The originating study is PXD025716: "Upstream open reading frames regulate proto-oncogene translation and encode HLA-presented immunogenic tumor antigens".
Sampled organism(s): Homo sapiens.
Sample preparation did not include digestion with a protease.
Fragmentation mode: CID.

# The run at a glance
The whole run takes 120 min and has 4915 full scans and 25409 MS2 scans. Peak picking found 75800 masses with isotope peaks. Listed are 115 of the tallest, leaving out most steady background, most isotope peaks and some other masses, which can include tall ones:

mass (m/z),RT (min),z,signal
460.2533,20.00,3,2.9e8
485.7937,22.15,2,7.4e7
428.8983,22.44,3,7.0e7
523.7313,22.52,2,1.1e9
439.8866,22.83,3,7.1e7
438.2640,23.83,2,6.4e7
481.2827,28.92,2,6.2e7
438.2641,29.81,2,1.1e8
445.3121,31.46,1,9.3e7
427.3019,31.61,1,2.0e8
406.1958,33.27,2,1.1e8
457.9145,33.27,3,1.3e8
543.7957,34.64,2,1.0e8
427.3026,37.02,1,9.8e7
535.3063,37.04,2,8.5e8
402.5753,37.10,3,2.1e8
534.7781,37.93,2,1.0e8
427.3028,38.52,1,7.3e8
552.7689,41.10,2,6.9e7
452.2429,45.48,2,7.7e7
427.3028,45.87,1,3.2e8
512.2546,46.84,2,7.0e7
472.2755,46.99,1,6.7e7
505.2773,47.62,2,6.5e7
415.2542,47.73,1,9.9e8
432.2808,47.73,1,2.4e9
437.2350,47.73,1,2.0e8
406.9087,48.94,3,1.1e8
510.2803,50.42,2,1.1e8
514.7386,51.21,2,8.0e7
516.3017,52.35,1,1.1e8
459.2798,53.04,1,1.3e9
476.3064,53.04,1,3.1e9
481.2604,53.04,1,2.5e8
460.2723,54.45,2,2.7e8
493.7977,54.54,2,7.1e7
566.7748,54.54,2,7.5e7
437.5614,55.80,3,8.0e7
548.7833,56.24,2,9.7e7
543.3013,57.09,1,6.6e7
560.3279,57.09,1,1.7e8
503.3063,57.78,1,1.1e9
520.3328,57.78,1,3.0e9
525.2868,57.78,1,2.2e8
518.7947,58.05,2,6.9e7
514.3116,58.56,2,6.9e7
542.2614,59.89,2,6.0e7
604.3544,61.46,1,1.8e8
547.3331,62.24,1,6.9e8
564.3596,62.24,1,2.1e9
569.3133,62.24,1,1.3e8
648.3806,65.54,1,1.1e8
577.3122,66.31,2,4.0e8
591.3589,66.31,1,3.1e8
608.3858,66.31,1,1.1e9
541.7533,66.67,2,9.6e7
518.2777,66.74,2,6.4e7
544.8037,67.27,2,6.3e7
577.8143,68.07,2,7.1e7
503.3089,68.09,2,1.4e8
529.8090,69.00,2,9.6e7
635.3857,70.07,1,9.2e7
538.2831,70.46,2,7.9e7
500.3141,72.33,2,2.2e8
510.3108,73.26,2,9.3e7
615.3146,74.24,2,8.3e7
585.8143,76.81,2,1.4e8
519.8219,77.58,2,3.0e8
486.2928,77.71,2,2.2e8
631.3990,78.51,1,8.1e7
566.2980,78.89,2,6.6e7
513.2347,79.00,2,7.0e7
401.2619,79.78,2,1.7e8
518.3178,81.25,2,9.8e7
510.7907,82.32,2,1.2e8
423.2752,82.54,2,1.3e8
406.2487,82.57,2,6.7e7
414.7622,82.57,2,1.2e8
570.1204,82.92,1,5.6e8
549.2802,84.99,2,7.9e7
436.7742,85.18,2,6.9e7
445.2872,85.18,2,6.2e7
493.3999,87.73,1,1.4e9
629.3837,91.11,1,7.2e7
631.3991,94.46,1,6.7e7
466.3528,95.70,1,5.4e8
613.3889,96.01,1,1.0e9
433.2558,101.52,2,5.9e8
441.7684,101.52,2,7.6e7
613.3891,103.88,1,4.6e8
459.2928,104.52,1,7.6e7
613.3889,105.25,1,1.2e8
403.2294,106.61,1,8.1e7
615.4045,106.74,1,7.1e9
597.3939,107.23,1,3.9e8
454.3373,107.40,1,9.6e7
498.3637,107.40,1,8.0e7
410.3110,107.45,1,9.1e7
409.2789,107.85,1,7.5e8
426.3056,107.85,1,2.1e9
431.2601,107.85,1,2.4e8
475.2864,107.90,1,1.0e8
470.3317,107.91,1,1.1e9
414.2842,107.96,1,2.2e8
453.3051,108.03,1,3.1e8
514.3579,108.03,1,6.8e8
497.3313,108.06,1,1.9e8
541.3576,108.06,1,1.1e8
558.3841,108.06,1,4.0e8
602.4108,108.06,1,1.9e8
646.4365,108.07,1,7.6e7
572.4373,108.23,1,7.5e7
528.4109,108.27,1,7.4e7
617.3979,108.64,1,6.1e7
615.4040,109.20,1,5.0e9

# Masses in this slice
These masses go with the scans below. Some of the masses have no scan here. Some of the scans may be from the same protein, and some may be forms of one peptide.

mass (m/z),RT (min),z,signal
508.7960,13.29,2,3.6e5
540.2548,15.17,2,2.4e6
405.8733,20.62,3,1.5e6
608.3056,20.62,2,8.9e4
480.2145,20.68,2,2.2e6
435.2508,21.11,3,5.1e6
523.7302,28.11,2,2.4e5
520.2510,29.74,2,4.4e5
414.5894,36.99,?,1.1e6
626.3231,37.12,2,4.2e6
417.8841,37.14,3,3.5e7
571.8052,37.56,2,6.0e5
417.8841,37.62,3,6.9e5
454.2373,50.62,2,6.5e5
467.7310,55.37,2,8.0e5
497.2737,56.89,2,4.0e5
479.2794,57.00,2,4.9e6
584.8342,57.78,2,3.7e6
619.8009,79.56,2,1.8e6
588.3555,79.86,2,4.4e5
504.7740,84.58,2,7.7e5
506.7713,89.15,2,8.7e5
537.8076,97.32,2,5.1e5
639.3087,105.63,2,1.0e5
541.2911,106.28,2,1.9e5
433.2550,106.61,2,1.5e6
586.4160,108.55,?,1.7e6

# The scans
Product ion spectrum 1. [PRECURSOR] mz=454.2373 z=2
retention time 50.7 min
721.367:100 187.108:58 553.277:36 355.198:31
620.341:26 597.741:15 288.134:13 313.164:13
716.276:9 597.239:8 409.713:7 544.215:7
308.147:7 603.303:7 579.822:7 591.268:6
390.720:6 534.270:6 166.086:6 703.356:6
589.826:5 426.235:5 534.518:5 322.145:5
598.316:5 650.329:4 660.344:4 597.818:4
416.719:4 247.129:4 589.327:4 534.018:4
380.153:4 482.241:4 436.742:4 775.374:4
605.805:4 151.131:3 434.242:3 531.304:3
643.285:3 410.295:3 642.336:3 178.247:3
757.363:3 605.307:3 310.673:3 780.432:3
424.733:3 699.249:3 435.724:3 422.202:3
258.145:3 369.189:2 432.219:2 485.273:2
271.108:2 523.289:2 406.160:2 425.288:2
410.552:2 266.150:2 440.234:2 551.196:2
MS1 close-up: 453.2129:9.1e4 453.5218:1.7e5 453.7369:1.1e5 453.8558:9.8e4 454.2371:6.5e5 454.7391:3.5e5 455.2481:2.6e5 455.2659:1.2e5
What each peak is:
y2 187.108
y3 258.145
y4 355.198
y5 426.235
y6 523.289
y7 620.341
b2 288.134
b4 482.241
b5 553.277
b6 650.329
b7 721.367
b7-H2O 703.356
int. PPA 266.150
int. PPAPA 434.242
Possible peptides:
1) WTPPAPAPA, probability 99%

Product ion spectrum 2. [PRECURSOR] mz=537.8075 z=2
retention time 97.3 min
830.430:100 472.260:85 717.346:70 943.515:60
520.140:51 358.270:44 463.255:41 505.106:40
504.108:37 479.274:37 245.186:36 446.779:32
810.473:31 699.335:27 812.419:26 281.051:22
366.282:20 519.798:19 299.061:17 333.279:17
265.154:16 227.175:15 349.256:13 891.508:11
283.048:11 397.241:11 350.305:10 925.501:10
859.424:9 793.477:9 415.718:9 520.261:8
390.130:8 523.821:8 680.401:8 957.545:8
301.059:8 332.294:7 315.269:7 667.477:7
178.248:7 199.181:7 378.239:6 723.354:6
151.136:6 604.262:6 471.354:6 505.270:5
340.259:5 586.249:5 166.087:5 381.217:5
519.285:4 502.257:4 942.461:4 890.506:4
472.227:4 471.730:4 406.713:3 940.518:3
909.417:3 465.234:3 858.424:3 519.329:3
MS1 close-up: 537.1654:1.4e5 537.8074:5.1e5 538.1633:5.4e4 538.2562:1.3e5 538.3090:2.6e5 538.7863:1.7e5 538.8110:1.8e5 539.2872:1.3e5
What each peak is:
y2 245.186
y3 358.270
y4 471.354
y6 667.477
b5 604.262
b6 717.346
b7 830.430
b8 943.515
y2-H2O 227.175
y3-H2O 340.259
b3-H2O 390.130
b5-H2O 586.249
b6-H2O 699.335
b7-H2O 812.419
b8-H2O 925.501
Possible peptides:
1) EYDPVIILI, probability 99%

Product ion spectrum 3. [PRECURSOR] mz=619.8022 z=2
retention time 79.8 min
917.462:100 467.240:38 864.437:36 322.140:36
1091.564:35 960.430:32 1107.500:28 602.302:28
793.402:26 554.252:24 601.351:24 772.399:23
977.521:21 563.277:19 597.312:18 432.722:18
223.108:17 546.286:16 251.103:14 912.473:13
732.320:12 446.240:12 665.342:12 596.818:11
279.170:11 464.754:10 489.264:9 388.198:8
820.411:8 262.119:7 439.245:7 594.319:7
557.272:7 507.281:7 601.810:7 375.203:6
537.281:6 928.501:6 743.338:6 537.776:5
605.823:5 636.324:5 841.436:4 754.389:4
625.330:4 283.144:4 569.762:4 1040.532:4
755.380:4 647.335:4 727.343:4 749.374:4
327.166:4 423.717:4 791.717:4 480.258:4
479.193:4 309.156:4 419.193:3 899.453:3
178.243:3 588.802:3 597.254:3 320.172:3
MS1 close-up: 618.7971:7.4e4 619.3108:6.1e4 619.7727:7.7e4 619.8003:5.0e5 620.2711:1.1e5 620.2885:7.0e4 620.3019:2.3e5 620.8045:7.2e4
What each peak is:
y2 279.170
y4 507.281
y5 636.324
y7 820.411
y8 917.462
b2 251.103
b3 322.140
b4 419.193
b7 732.320
b9 960.430
b10 1107.500
y8-H2O 899.453
a2 223.108
Possible peptides:
1) SYAPPSEDLFL, probability 99%

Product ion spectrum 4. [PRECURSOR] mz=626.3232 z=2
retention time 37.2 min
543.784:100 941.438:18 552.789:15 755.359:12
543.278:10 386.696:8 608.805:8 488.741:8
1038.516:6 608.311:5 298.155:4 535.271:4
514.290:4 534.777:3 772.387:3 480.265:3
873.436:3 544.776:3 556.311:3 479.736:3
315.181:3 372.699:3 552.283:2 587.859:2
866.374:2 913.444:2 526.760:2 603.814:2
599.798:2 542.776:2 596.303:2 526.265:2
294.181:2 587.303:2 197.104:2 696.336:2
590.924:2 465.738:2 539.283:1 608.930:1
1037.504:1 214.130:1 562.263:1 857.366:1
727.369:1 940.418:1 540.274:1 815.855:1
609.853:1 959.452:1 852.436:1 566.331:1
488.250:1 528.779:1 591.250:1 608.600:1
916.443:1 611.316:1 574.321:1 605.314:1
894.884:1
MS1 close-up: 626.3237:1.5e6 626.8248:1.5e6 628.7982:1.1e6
What each peak is:
y2 294.181
y3 480.265
y5 696.336
y6 852.436
y7 1038.516
b2 214.130
b4 556.311
b6 772.387
b6++ 386.696
b7++ 479.736
b8++ 543.784
b2-NH3 197.104
b4-NH3 539.283
b6-NH3 755.359
b7-NH3 941.438
b8-H2O++ 534.777
b8-NH3++ 535.271
int. WK 315.181
Possible peptides:
1) GRWRSEWKF, probability 99%

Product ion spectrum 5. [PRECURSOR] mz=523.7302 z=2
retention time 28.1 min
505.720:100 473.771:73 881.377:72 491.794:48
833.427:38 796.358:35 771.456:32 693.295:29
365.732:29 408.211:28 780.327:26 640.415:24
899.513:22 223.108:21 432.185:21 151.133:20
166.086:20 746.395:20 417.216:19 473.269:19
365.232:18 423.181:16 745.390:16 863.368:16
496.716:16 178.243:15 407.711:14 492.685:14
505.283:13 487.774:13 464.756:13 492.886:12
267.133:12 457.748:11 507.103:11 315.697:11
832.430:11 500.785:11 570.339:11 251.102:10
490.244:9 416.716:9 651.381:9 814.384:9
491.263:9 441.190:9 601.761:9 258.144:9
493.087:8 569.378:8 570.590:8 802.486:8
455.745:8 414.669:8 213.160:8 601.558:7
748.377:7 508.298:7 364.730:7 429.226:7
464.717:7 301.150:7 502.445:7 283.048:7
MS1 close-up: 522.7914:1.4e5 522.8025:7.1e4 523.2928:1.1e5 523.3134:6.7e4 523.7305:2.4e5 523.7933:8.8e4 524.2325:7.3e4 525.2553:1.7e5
What each peak is:
y1 166.086
y2 267.133
y7 796.358
b2 251.102
b6 693.295
b7 780.327
b8 881.377
b8++ 441.190
b8-H2O 863.368
b8-H2O++ 432.185
a2 223.108
Possible peptides:
1) SYNRGDSTF, probability 99%

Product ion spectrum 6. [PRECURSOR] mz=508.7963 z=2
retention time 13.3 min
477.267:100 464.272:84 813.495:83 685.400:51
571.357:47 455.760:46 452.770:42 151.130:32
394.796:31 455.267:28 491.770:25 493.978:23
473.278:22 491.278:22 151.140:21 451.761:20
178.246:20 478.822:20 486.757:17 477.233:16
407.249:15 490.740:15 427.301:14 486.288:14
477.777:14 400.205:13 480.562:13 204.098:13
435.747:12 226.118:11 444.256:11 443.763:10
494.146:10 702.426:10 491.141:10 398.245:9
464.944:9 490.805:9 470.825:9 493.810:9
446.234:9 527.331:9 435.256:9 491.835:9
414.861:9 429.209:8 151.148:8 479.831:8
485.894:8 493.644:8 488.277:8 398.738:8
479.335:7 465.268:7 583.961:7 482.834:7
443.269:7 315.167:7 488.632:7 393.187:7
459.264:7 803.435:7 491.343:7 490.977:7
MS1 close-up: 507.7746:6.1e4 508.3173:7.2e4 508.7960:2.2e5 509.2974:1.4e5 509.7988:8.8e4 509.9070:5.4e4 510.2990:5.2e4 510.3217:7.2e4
What each peak is:
y2 204.098
y4 446.234
y8++ 459.264
b5 571.357
b6 685.400
b7 813.495
b7++ 407.249
b8++ 464.272
y3-NH3 315.167
y4-NH3 429.209
b7-H2O++ 398.245
b7-NH3++ 398.738
b8-H2O++ 455.267
b8-NH3++ 455.760
Possible peptides:
1) VRTTINKNA, probability 99%

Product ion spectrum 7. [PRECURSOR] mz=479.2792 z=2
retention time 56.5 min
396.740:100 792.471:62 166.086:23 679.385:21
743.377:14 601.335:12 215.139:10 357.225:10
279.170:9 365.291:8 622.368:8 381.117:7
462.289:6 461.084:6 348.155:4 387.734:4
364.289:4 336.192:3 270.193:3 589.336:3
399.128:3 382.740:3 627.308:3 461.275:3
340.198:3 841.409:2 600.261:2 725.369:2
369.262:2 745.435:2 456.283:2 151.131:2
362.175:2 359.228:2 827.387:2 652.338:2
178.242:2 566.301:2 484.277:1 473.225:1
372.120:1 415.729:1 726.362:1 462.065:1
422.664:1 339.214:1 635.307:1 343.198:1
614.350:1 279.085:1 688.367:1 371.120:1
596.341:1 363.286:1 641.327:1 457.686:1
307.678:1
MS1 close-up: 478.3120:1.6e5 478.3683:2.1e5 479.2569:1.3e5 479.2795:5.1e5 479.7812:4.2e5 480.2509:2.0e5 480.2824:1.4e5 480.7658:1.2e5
What each peak is:
y1 166.086
y2 279.170
y3 336.192
y6 601.335
y7 688.367
b2 270.193
b3 357.225
b6 622.368
b7 679.385
b7++ 340.198
b8 792.471
b8++ 396.740
b3-H2O 339.214
b8-H2O++ 387.734
Possible peptides:
1) RLSPPAGLF, probability 99%

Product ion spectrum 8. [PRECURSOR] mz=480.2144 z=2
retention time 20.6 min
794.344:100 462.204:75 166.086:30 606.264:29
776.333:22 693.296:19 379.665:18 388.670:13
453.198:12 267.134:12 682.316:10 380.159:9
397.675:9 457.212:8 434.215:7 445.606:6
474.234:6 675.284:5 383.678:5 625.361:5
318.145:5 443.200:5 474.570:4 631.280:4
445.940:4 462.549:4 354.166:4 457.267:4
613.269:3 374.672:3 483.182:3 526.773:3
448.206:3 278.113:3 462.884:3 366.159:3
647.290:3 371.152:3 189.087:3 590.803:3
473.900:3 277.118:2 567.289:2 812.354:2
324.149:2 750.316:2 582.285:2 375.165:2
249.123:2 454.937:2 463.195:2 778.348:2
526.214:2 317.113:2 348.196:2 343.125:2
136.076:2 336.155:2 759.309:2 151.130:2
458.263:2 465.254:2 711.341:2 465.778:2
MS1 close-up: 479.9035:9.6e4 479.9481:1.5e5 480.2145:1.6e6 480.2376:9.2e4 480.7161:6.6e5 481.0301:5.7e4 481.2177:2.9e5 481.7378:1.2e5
Relative to scan 5, this peptide measures about 87.03 Da lighter. Shared peaks include scan 5's y1 and y2. Shifted by that mass, divided by the ion's charge: that scan's b6 to 606.264 (b5 here), b7 to 693.296 (b6 here), b8 to 794.344 (b7 here), b8++ to 397.675 (b7++ here).
What each peak is:
y1 166.086
y2 267.134
y3 354.166
y5 526.214
y6 682.316
b2 278.113
b3 434.215
b5 606.264
b6 693.296
b7 794.344
b7++ 397.675
y2-H2O 249.123
y3-H2O 336.155
y7-H2O 778.348
b6-H2O 675.284
b7-H2O 776.333
b7-H2O++ 388.670
int. ST 189.087
int. NRGD 443.200
Y immonium 136.076
Possible peptides:
1) YNRGDSTF, probability 99%

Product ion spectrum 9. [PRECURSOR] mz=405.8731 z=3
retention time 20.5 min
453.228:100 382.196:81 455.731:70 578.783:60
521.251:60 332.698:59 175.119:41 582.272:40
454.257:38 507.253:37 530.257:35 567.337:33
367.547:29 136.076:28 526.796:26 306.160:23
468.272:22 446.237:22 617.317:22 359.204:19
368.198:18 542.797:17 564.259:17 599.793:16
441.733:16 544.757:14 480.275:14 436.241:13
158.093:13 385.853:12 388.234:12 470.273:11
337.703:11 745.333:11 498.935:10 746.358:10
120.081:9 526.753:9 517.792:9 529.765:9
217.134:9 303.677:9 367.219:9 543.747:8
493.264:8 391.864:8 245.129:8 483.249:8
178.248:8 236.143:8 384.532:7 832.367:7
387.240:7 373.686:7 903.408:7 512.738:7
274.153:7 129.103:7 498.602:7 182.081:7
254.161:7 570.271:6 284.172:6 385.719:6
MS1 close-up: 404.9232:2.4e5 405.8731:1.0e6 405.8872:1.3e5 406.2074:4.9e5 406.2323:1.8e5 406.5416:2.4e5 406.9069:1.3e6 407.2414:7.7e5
What each peak is:
y1 175.119
y2 306.160
y3 453.228
y4 582.272
y5 745.333
y6 832.367
y7 903.408
y8++ 530.257
b4++ 236.143
b6++ 382.196
b7++ 455.731
b8++ 521.251
y1-NH3 158.093
y4-H2O 564.259
b3-NH3 367.219
b4-NH3 454.257
b5-NH3 617.317
b6-NH3 746.358
b6-NH3++ 373.686
b8-NH3++ 512.738
F immonium 120.081
Y immonium 136.076
Possible peptides:
1) RRASYEFMR, probability 99%

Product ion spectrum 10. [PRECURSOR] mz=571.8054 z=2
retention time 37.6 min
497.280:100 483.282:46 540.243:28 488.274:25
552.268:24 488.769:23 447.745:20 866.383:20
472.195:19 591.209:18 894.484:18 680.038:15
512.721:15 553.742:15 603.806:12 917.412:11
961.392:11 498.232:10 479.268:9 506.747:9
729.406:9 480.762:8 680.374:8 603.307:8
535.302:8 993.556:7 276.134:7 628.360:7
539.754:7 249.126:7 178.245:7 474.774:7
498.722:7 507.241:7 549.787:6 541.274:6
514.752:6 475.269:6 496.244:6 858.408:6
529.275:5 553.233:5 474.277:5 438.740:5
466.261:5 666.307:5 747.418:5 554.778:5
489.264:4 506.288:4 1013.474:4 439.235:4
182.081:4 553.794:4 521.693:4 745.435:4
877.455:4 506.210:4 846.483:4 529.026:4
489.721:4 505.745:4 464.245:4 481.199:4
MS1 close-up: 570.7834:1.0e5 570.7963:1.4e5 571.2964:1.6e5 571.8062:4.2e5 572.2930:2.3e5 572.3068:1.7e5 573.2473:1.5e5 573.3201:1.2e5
What each peak is:
y2 249.126
y7 858.408
b6 747.418
b7 894.484
b7++ 447.745
b8 993.556
b8++ 497.280
b5-H2O 628.360
b6-H2O 729.406
b7-NH3 877.455
b7-H2O++ 438.740
b7-NH3++ 439.235
b8-H2O++ 488.274
b8-NH3++ 488.769
Possible peptides:
1) KRYPTTFVM, probability 99%

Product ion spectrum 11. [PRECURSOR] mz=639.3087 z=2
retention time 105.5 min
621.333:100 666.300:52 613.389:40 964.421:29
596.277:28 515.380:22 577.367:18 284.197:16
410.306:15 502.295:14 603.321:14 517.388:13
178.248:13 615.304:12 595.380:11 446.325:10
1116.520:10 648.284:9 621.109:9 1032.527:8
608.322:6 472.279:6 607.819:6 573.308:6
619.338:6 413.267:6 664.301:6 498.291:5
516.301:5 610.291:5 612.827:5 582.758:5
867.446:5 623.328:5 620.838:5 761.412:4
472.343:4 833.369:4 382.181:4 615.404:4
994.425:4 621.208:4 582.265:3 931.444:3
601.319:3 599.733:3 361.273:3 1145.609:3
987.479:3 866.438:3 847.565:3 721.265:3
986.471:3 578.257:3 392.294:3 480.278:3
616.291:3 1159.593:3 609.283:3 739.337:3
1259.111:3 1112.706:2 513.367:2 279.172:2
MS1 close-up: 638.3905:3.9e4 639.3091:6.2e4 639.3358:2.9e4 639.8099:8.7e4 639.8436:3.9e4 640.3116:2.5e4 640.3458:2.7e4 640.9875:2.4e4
What each peak is: no assignments
Possible peptides: unassigned

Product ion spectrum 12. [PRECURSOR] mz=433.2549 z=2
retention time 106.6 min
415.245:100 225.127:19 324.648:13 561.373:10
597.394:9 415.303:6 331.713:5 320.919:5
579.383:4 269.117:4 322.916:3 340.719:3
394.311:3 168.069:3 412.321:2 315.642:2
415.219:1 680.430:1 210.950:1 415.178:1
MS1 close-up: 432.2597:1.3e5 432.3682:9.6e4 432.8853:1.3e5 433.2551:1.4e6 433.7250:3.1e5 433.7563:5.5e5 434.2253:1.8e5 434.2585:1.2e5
What each peak is: no assignments
Possible peptides: unknown

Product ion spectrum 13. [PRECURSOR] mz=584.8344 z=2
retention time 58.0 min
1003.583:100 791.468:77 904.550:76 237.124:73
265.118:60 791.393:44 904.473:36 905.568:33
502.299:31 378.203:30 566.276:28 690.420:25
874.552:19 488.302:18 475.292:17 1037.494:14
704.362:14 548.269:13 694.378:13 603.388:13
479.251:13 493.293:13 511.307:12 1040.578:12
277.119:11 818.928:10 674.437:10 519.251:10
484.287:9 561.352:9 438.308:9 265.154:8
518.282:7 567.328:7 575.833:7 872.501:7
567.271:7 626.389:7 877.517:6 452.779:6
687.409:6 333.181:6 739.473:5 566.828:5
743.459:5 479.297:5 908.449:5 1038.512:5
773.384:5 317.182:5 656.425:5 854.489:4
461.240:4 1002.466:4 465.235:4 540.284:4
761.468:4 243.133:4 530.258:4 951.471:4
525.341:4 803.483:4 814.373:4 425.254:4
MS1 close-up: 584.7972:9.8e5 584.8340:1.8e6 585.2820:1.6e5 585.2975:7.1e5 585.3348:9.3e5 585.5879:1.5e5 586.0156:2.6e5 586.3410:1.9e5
What each peak is:
y2 265.154
y4 475.292
y5 603.388
y6 690.420
y7 791.468
y8 904.550
y8++ 452.779
b2 265.118
b3 378.203
b4 479.251
b6 694.378
b9 1003.583
b9++ 502.299
b4-H2O 461.240
b5-H2O 548.269
b9-H2O++ 493.293
a2 237.124
precursor-H2O++ 575.833
int. TSK 317.182
int. KPIV 438.308
Possible peptides:
1) TYITSKPIVF, probability 99%
Likely co-fragmented peptide: TYISWKEEL (2+), giving b4 465.235, y4 518.282, y5 704.362, y6 791.393, y7 904.473, b7 908.449, b8 1037.494

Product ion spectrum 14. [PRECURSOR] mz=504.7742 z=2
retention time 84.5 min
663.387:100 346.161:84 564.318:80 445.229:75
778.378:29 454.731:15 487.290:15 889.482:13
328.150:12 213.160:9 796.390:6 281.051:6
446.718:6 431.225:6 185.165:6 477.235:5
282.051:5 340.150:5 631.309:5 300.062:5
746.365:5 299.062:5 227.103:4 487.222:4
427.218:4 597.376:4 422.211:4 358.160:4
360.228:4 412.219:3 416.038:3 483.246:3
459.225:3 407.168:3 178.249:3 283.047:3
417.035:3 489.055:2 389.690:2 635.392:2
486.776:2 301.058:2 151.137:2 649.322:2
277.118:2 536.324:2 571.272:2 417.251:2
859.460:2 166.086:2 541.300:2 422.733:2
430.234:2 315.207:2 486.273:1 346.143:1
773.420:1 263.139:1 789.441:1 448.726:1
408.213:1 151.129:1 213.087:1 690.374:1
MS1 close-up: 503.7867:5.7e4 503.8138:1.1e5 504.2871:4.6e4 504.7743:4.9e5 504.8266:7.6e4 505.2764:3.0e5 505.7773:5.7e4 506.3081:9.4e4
What each peak is:
y3 346.161
y4 445.229
y6 649.322
y7 796.390
b2 213.160
b3 360.228
b4 417.251
b5 564.318
b6 663.387
b8 889.482
y3-H2O 328.150
y4-H2O 427.218
y6-H2O 631.309
y7-H2O 778.378
a2 185.165
a5 536.324
a6 635.392
int. PE 227.103
Possible peptides:
1) VLFGFVPET, probability 99%

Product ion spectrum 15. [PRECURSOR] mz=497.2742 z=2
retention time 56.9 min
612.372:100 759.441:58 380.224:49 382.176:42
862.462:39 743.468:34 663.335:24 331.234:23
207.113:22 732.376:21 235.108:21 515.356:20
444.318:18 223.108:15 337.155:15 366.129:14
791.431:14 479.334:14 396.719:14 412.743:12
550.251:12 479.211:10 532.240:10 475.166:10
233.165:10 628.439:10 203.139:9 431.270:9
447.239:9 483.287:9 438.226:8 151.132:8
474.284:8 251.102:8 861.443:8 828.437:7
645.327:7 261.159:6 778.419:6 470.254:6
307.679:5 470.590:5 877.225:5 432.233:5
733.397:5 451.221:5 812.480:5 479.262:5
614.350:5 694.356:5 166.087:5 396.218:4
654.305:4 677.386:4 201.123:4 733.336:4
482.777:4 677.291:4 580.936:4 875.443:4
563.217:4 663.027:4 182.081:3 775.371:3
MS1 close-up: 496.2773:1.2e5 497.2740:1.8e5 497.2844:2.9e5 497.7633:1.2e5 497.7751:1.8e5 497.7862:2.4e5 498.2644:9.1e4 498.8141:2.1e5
What each peak is:
y2 203.139
y6 612.372
y7 759.441
y7++ 380.224
b2 235.108
b3 382.176
b6 694.356
a2 207.113
Possible peptides:
1) SFFPKSPAL, probability 98%
Likely co-fragmented peptide: SYDLAIKAI (2+), giving b2 251.102, y3 331.234, b3 366.129, y4 444.318, b4 479.211, y5 515.356, b5 550.251, y6 628.439, b6 663.335, y7 743.468, b7 791.431, b8 862.462

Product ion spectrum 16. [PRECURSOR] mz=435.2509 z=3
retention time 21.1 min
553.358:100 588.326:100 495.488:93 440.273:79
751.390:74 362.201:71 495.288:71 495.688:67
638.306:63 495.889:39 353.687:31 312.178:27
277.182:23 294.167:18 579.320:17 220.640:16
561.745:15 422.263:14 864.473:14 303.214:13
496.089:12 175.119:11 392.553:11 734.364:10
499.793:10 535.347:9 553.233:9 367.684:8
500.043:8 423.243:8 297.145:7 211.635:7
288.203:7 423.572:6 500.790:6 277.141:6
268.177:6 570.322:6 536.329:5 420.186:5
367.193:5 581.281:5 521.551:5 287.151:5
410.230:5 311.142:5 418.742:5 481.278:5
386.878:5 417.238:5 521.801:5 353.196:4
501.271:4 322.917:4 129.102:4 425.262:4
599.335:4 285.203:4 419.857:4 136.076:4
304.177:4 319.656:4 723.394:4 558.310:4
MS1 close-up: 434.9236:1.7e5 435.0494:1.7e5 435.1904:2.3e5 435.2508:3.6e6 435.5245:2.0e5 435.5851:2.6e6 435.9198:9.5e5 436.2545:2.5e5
What each peak is:
y2 303.214
y3 440.273
y3++ 220.640
y4 553.358
y4++ 277.182
y8++ 500.790
b2 304.177
b4 581.281
b5 638.306
b5++ 319.656
b6 751.390
b7 864.473
b8++ 501.271
b9++ 579.320
y1-H2O 129.102
y2-H2O 285.203
y3-H2O 422.263
y3-NH3 423.243
y4-H2O 535.347
y4-NH3 536.329
b2-NH3 287.151
b5-NH3++ 311.142
b6-NH3 734.364
b6-H2O++ 367.193
b6-NH3++ 367.684
a6 723.394
Y immonium 136.076
Possible peptides:
1) FRYNGLIHRK, probability 99%

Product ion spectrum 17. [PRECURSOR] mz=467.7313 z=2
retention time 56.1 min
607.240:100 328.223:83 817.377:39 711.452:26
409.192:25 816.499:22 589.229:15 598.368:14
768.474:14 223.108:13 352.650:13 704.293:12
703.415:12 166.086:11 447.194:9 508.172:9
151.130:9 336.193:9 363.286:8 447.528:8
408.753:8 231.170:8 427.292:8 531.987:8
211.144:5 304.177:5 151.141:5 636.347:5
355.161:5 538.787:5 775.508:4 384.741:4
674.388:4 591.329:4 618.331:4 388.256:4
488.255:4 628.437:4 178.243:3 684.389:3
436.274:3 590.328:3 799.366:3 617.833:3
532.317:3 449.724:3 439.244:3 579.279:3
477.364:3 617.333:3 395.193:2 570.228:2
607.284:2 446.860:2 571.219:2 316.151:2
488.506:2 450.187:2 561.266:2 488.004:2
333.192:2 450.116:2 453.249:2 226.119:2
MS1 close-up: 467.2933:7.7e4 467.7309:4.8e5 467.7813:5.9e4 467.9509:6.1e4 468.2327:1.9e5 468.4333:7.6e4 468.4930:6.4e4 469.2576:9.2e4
What each peak is:
y2 231.170
y3 328.223
y4 427.292
b5 508.172
b6 607.240
b7 704.293
b8 817.377
b6-H2O 589.229
b8-H2O 799.366
int. PL 211.144
Possible peptides:
1) SM[Oxidation]SADVPLV, probability 90%

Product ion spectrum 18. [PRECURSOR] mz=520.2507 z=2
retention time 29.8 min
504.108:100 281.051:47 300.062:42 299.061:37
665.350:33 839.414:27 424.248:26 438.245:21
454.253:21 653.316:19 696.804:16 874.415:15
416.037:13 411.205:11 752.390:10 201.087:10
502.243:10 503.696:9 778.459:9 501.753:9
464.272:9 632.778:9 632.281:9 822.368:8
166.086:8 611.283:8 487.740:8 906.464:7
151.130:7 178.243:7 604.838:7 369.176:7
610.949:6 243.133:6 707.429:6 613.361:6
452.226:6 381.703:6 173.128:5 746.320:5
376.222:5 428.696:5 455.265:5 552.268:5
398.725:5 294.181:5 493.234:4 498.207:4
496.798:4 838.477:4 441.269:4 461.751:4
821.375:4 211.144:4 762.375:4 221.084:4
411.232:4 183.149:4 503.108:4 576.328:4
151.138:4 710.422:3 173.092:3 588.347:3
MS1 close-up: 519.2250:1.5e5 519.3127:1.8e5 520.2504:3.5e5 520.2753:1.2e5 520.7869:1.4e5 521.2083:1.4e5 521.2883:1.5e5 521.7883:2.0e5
What each peak is:
y1 166.086
y2 294.181
y4 552.268
y5 653.316
y7 839.414
b2 201.087
b7 746.320
b8 874.415
y7-H2O++ 411.205
b4-H2O 369.176
a2 173.092
Possible peptides:
1) AESVTEEKF, probability 99%

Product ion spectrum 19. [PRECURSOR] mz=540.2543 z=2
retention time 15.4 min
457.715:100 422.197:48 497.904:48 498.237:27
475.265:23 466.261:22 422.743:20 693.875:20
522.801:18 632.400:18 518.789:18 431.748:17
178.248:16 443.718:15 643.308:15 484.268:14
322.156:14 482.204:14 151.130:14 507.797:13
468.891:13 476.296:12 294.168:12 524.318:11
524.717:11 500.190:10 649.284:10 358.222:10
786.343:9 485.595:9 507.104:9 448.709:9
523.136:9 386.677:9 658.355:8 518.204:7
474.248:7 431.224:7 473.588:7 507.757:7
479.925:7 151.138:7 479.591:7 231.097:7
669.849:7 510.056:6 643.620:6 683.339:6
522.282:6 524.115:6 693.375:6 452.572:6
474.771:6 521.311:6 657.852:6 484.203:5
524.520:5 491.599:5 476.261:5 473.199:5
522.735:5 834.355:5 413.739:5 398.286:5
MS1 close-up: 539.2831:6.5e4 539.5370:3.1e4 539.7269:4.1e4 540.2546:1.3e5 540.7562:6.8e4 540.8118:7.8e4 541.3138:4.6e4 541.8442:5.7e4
What each peak is:
y6 649.284
y7 786.343
b2 294.168
b3 431.224
b5 643.308
b5++ 322.156
b6++ 386.677
b7++ 422.197
b8++ 457.715
b8-H2O++ 448.709
int. PDEAA 484.203
Possible peptides:
1) HRHPDEAAF, probability 99%

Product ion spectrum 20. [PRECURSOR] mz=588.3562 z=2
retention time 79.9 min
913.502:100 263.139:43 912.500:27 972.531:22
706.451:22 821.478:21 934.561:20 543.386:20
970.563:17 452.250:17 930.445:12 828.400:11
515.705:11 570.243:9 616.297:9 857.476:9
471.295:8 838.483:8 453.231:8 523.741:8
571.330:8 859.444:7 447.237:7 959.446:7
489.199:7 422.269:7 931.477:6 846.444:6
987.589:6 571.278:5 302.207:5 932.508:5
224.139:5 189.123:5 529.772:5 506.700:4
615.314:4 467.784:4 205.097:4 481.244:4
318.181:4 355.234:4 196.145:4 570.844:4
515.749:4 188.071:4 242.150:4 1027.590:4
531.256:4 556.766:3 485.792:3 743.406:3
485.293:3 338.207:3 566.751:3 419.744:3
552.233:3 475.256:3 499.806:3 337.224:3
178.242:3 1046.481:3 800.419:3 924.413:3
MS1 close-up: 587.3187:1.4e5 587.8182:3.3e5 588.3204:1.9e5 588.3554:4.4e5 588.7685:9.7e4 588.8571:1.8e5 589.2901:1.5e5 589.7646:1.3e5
What each peak is:
y2 189.123
y3 302.207
y5 543.386
y6 706.451
y7 821.478
y8 934.561
y8++ 467.784
b2 242.150
b3 355.234
b8 987.589
b2-H2O 224.139
b3-H2O 337.224
b3-NH3 338.207
b4-H2O 452.250
b4-NH3 453.231
b5-H2O 615.314
b5-NH3 616.297
b6-H2O 743.406
b7-NH3 857.476
b8-NH3 970.563
b8-H2O++ 485.293
b9-NH3 1027.590
b8-H2O++ 13C 485.792
Possible peptides:
1) QLIDYKILGL, probability 99%

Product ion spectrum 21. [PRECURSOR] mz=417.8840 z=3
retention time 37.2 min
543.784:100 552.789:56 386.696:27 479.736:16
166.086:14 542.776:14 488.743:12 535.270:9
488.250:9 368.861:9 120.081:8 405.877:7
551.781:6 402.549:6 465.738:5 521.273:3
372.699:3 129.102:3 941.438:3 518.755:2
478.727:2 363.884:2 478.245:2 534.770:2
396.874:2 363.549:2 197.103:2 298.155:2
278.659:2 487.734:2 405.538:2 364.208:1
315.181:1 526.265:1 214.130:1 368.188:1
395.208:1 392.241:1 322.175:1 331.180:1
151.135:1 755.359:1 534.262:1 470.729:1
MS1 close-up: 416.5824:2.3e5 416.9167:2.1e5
Same neutral mass as scan 4, in a different charge state and at about the same time. The peaks in common include scan 4's b2, b6++, b7++ and b8++.
What each peak is:
y1 166.086
b2 214.130
b4++ 278.659
b5++ 322.175
b6++ 386.696
b7++ 479.736
b8++ 543.784
b2-NH3 197.103
b6-NH3 755.359
b7-NH3 941.438
b7-H2O++ 470.729
b8-NH3++ 535.270
int. WK 315.181
F immonium 120.081
Possible peptides:
1) GRWRSEWKF, probability 99%

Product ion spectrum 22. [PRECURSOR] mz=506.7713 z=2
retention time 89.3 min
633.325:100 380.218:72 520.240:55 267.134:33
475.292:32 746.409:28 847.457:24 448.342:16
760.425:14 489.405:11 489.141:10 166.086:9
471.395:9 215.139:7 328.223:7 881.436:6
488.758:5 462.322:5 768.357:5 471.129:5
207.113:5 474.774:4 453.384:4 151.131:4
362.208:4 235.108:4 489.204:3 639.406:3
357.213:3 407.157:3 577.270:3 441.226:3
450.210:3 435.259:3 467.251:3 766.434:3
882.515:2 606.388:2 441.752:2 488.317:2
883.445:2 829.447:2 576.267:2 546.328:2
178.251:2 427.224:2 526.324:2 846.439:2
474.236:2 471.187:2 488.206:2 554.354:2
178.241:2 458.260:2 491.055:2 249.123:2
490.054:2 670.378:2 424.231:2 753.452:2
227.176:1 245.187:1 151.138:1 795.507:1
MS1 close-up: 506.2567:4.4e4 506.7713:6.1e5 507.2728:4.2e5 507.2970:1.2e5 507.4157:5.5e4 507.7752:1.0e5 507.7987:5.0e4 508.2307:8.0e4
What each peak is:
y1 166.086
y2 267.134
y3 380.218
y5 606.388
b2 235.108
b4 407.157
b5 520.240
b6 633.325
b7 746.409
b8 847.457
y2-H2O 249.123
y3-H2O 362.208
y4-H2O 475.292
y7-H2O 760.425
b8-H2O 829.447
a2 207.113
int. LT 215.139
int. II 227.176
int. ILT 328.223
Possible peptides:
1) AYGDIILTF, probability 99%
Likely co-fragmented peptide: ALLDIIRSL (2+), giving y4 488.317, b5 526.324, b6 639.406, b7 795.507

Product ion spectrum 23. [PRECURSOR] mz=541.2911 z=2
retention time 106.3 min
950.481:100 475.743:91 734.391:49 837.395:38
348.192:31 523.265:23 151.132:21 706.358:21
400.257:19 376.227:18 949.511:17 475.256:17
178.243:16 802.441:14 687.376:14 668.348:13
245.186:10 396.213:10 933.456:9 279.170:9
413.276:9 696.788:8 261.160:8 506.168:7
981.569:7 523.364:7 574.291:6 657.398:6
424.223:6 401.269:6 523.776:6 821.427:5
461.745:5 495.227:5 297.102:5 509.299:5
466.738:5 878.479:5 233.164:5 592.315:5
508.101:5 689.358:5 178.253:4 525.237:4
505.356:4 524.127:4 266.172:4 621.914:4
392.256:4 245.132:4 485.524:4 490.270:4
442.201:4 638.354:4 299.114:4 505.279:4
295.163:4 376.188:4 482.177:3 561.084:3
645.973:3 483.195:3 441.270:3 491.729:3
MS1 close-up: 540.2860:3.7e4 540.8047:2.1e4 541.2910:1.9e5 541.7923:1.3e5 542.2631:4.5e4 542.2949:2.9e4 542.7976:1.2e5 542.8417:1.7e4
What each peak is:
y2 245.186
y3 376.227
y4 490.270
y6 734.391
y7 821.427
b2 261.160
b3 348.192
b5 592.315
b6 706.358
b7 837.395
b8 950.481
b8-NH3 933.456
a2 233.164
int. MI 245.132
Possible peptides:
1) FLSPFNMIL, probability 99%

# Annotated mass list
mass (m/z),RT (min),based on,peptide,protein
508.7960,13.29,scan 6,VRTTINKNA,RPL28
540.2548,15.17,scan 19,HRHPDEAAF,FGA
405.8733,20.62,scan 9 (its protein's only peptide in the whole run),RRASYEFMR,PLEKHJ1 (rests on one peptide)
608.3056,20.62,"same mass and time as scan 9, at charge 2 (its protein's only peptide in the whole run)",RRASYEFMR,PLEKHJ1 (rests on one peptide)
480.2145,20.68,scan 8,YNRGDSTF,FGA
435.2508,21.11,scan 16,FRYNGLIHRK,RPL28
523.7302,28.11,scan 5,SYNRGDSTF,FGA
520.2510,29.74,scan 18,AESVTEEKF,STAT5A (or a close relative)
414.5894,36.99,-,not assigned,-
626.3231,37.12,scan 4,GRWRSEWKF,CAPZA1 (or a close relative)
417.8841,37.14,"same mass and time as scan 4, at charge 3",GRWRSEWKF,CAPZA1 (or a close relative)
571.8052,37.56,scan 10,KRYPTTFVM,ARL6IP5
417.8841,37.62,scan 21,GRWRSEWKF,CAPZA1 (or a close relative)
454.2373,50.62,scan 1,WTPPAPAPA,RTN4
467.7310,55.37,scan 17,SM[Oxidation]SADVPLV,PCNA
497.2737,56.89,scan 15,SFFPKSPAL,MSH6
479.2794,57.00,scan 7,RLSPPAGLF,STAT5A
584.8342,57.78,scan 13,TYITSKPIVF,SRPRA
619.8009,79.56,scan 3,SYAPPSEDLFL,SGK3
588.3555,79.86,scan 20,QLIDYKILGL,NCF2
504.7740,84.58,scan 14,VLFGFVPET,NCF2
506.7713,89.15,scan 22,AYGDIILTF,TTI1
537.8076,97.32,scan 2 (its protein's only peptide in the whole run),EYDPVIILI,ARV1 (rests on one peptide)
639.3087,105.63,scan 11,not assigned,-
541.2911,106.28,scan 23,FLSPFNMIL,ARL6IP5
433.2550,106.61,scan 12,not assigned,-
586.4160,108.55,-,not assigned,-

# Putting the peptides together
- Scans 5, 8 and 19: 3 peptides of Fibrinogen alpha chain (FGA, P02671). These scans cover residues 511-519 and 588-596 of its 866 residues.
- Scans 6 and 16: 2 peptides of Large ribosomal subunit protein eL28 (RPL28, P46779). These scans cover residues 38-47 and 78-86 of its 137 residues.
- Scans 7 and 18: 2 peptides of Signal transducer and activator of transcription 5A (STAT5A, P42229). These scans cover residues 432-440 and 778-786 of its 794 residues. 1 of the peptides could also come from a close relative.
- Scans 10 and 23: 2 peptides of PRA1 family protein 3 (ARL6IP5, O75915). These scans cover residues 60-68 and 95-103 of its 188 residues.
- Scans 14 and 20: 2 peptides of Neutrophil cytosol factor 2 (NCF2, P19878). These scans cover residues 105-114 and 247-255 of its 526 residues.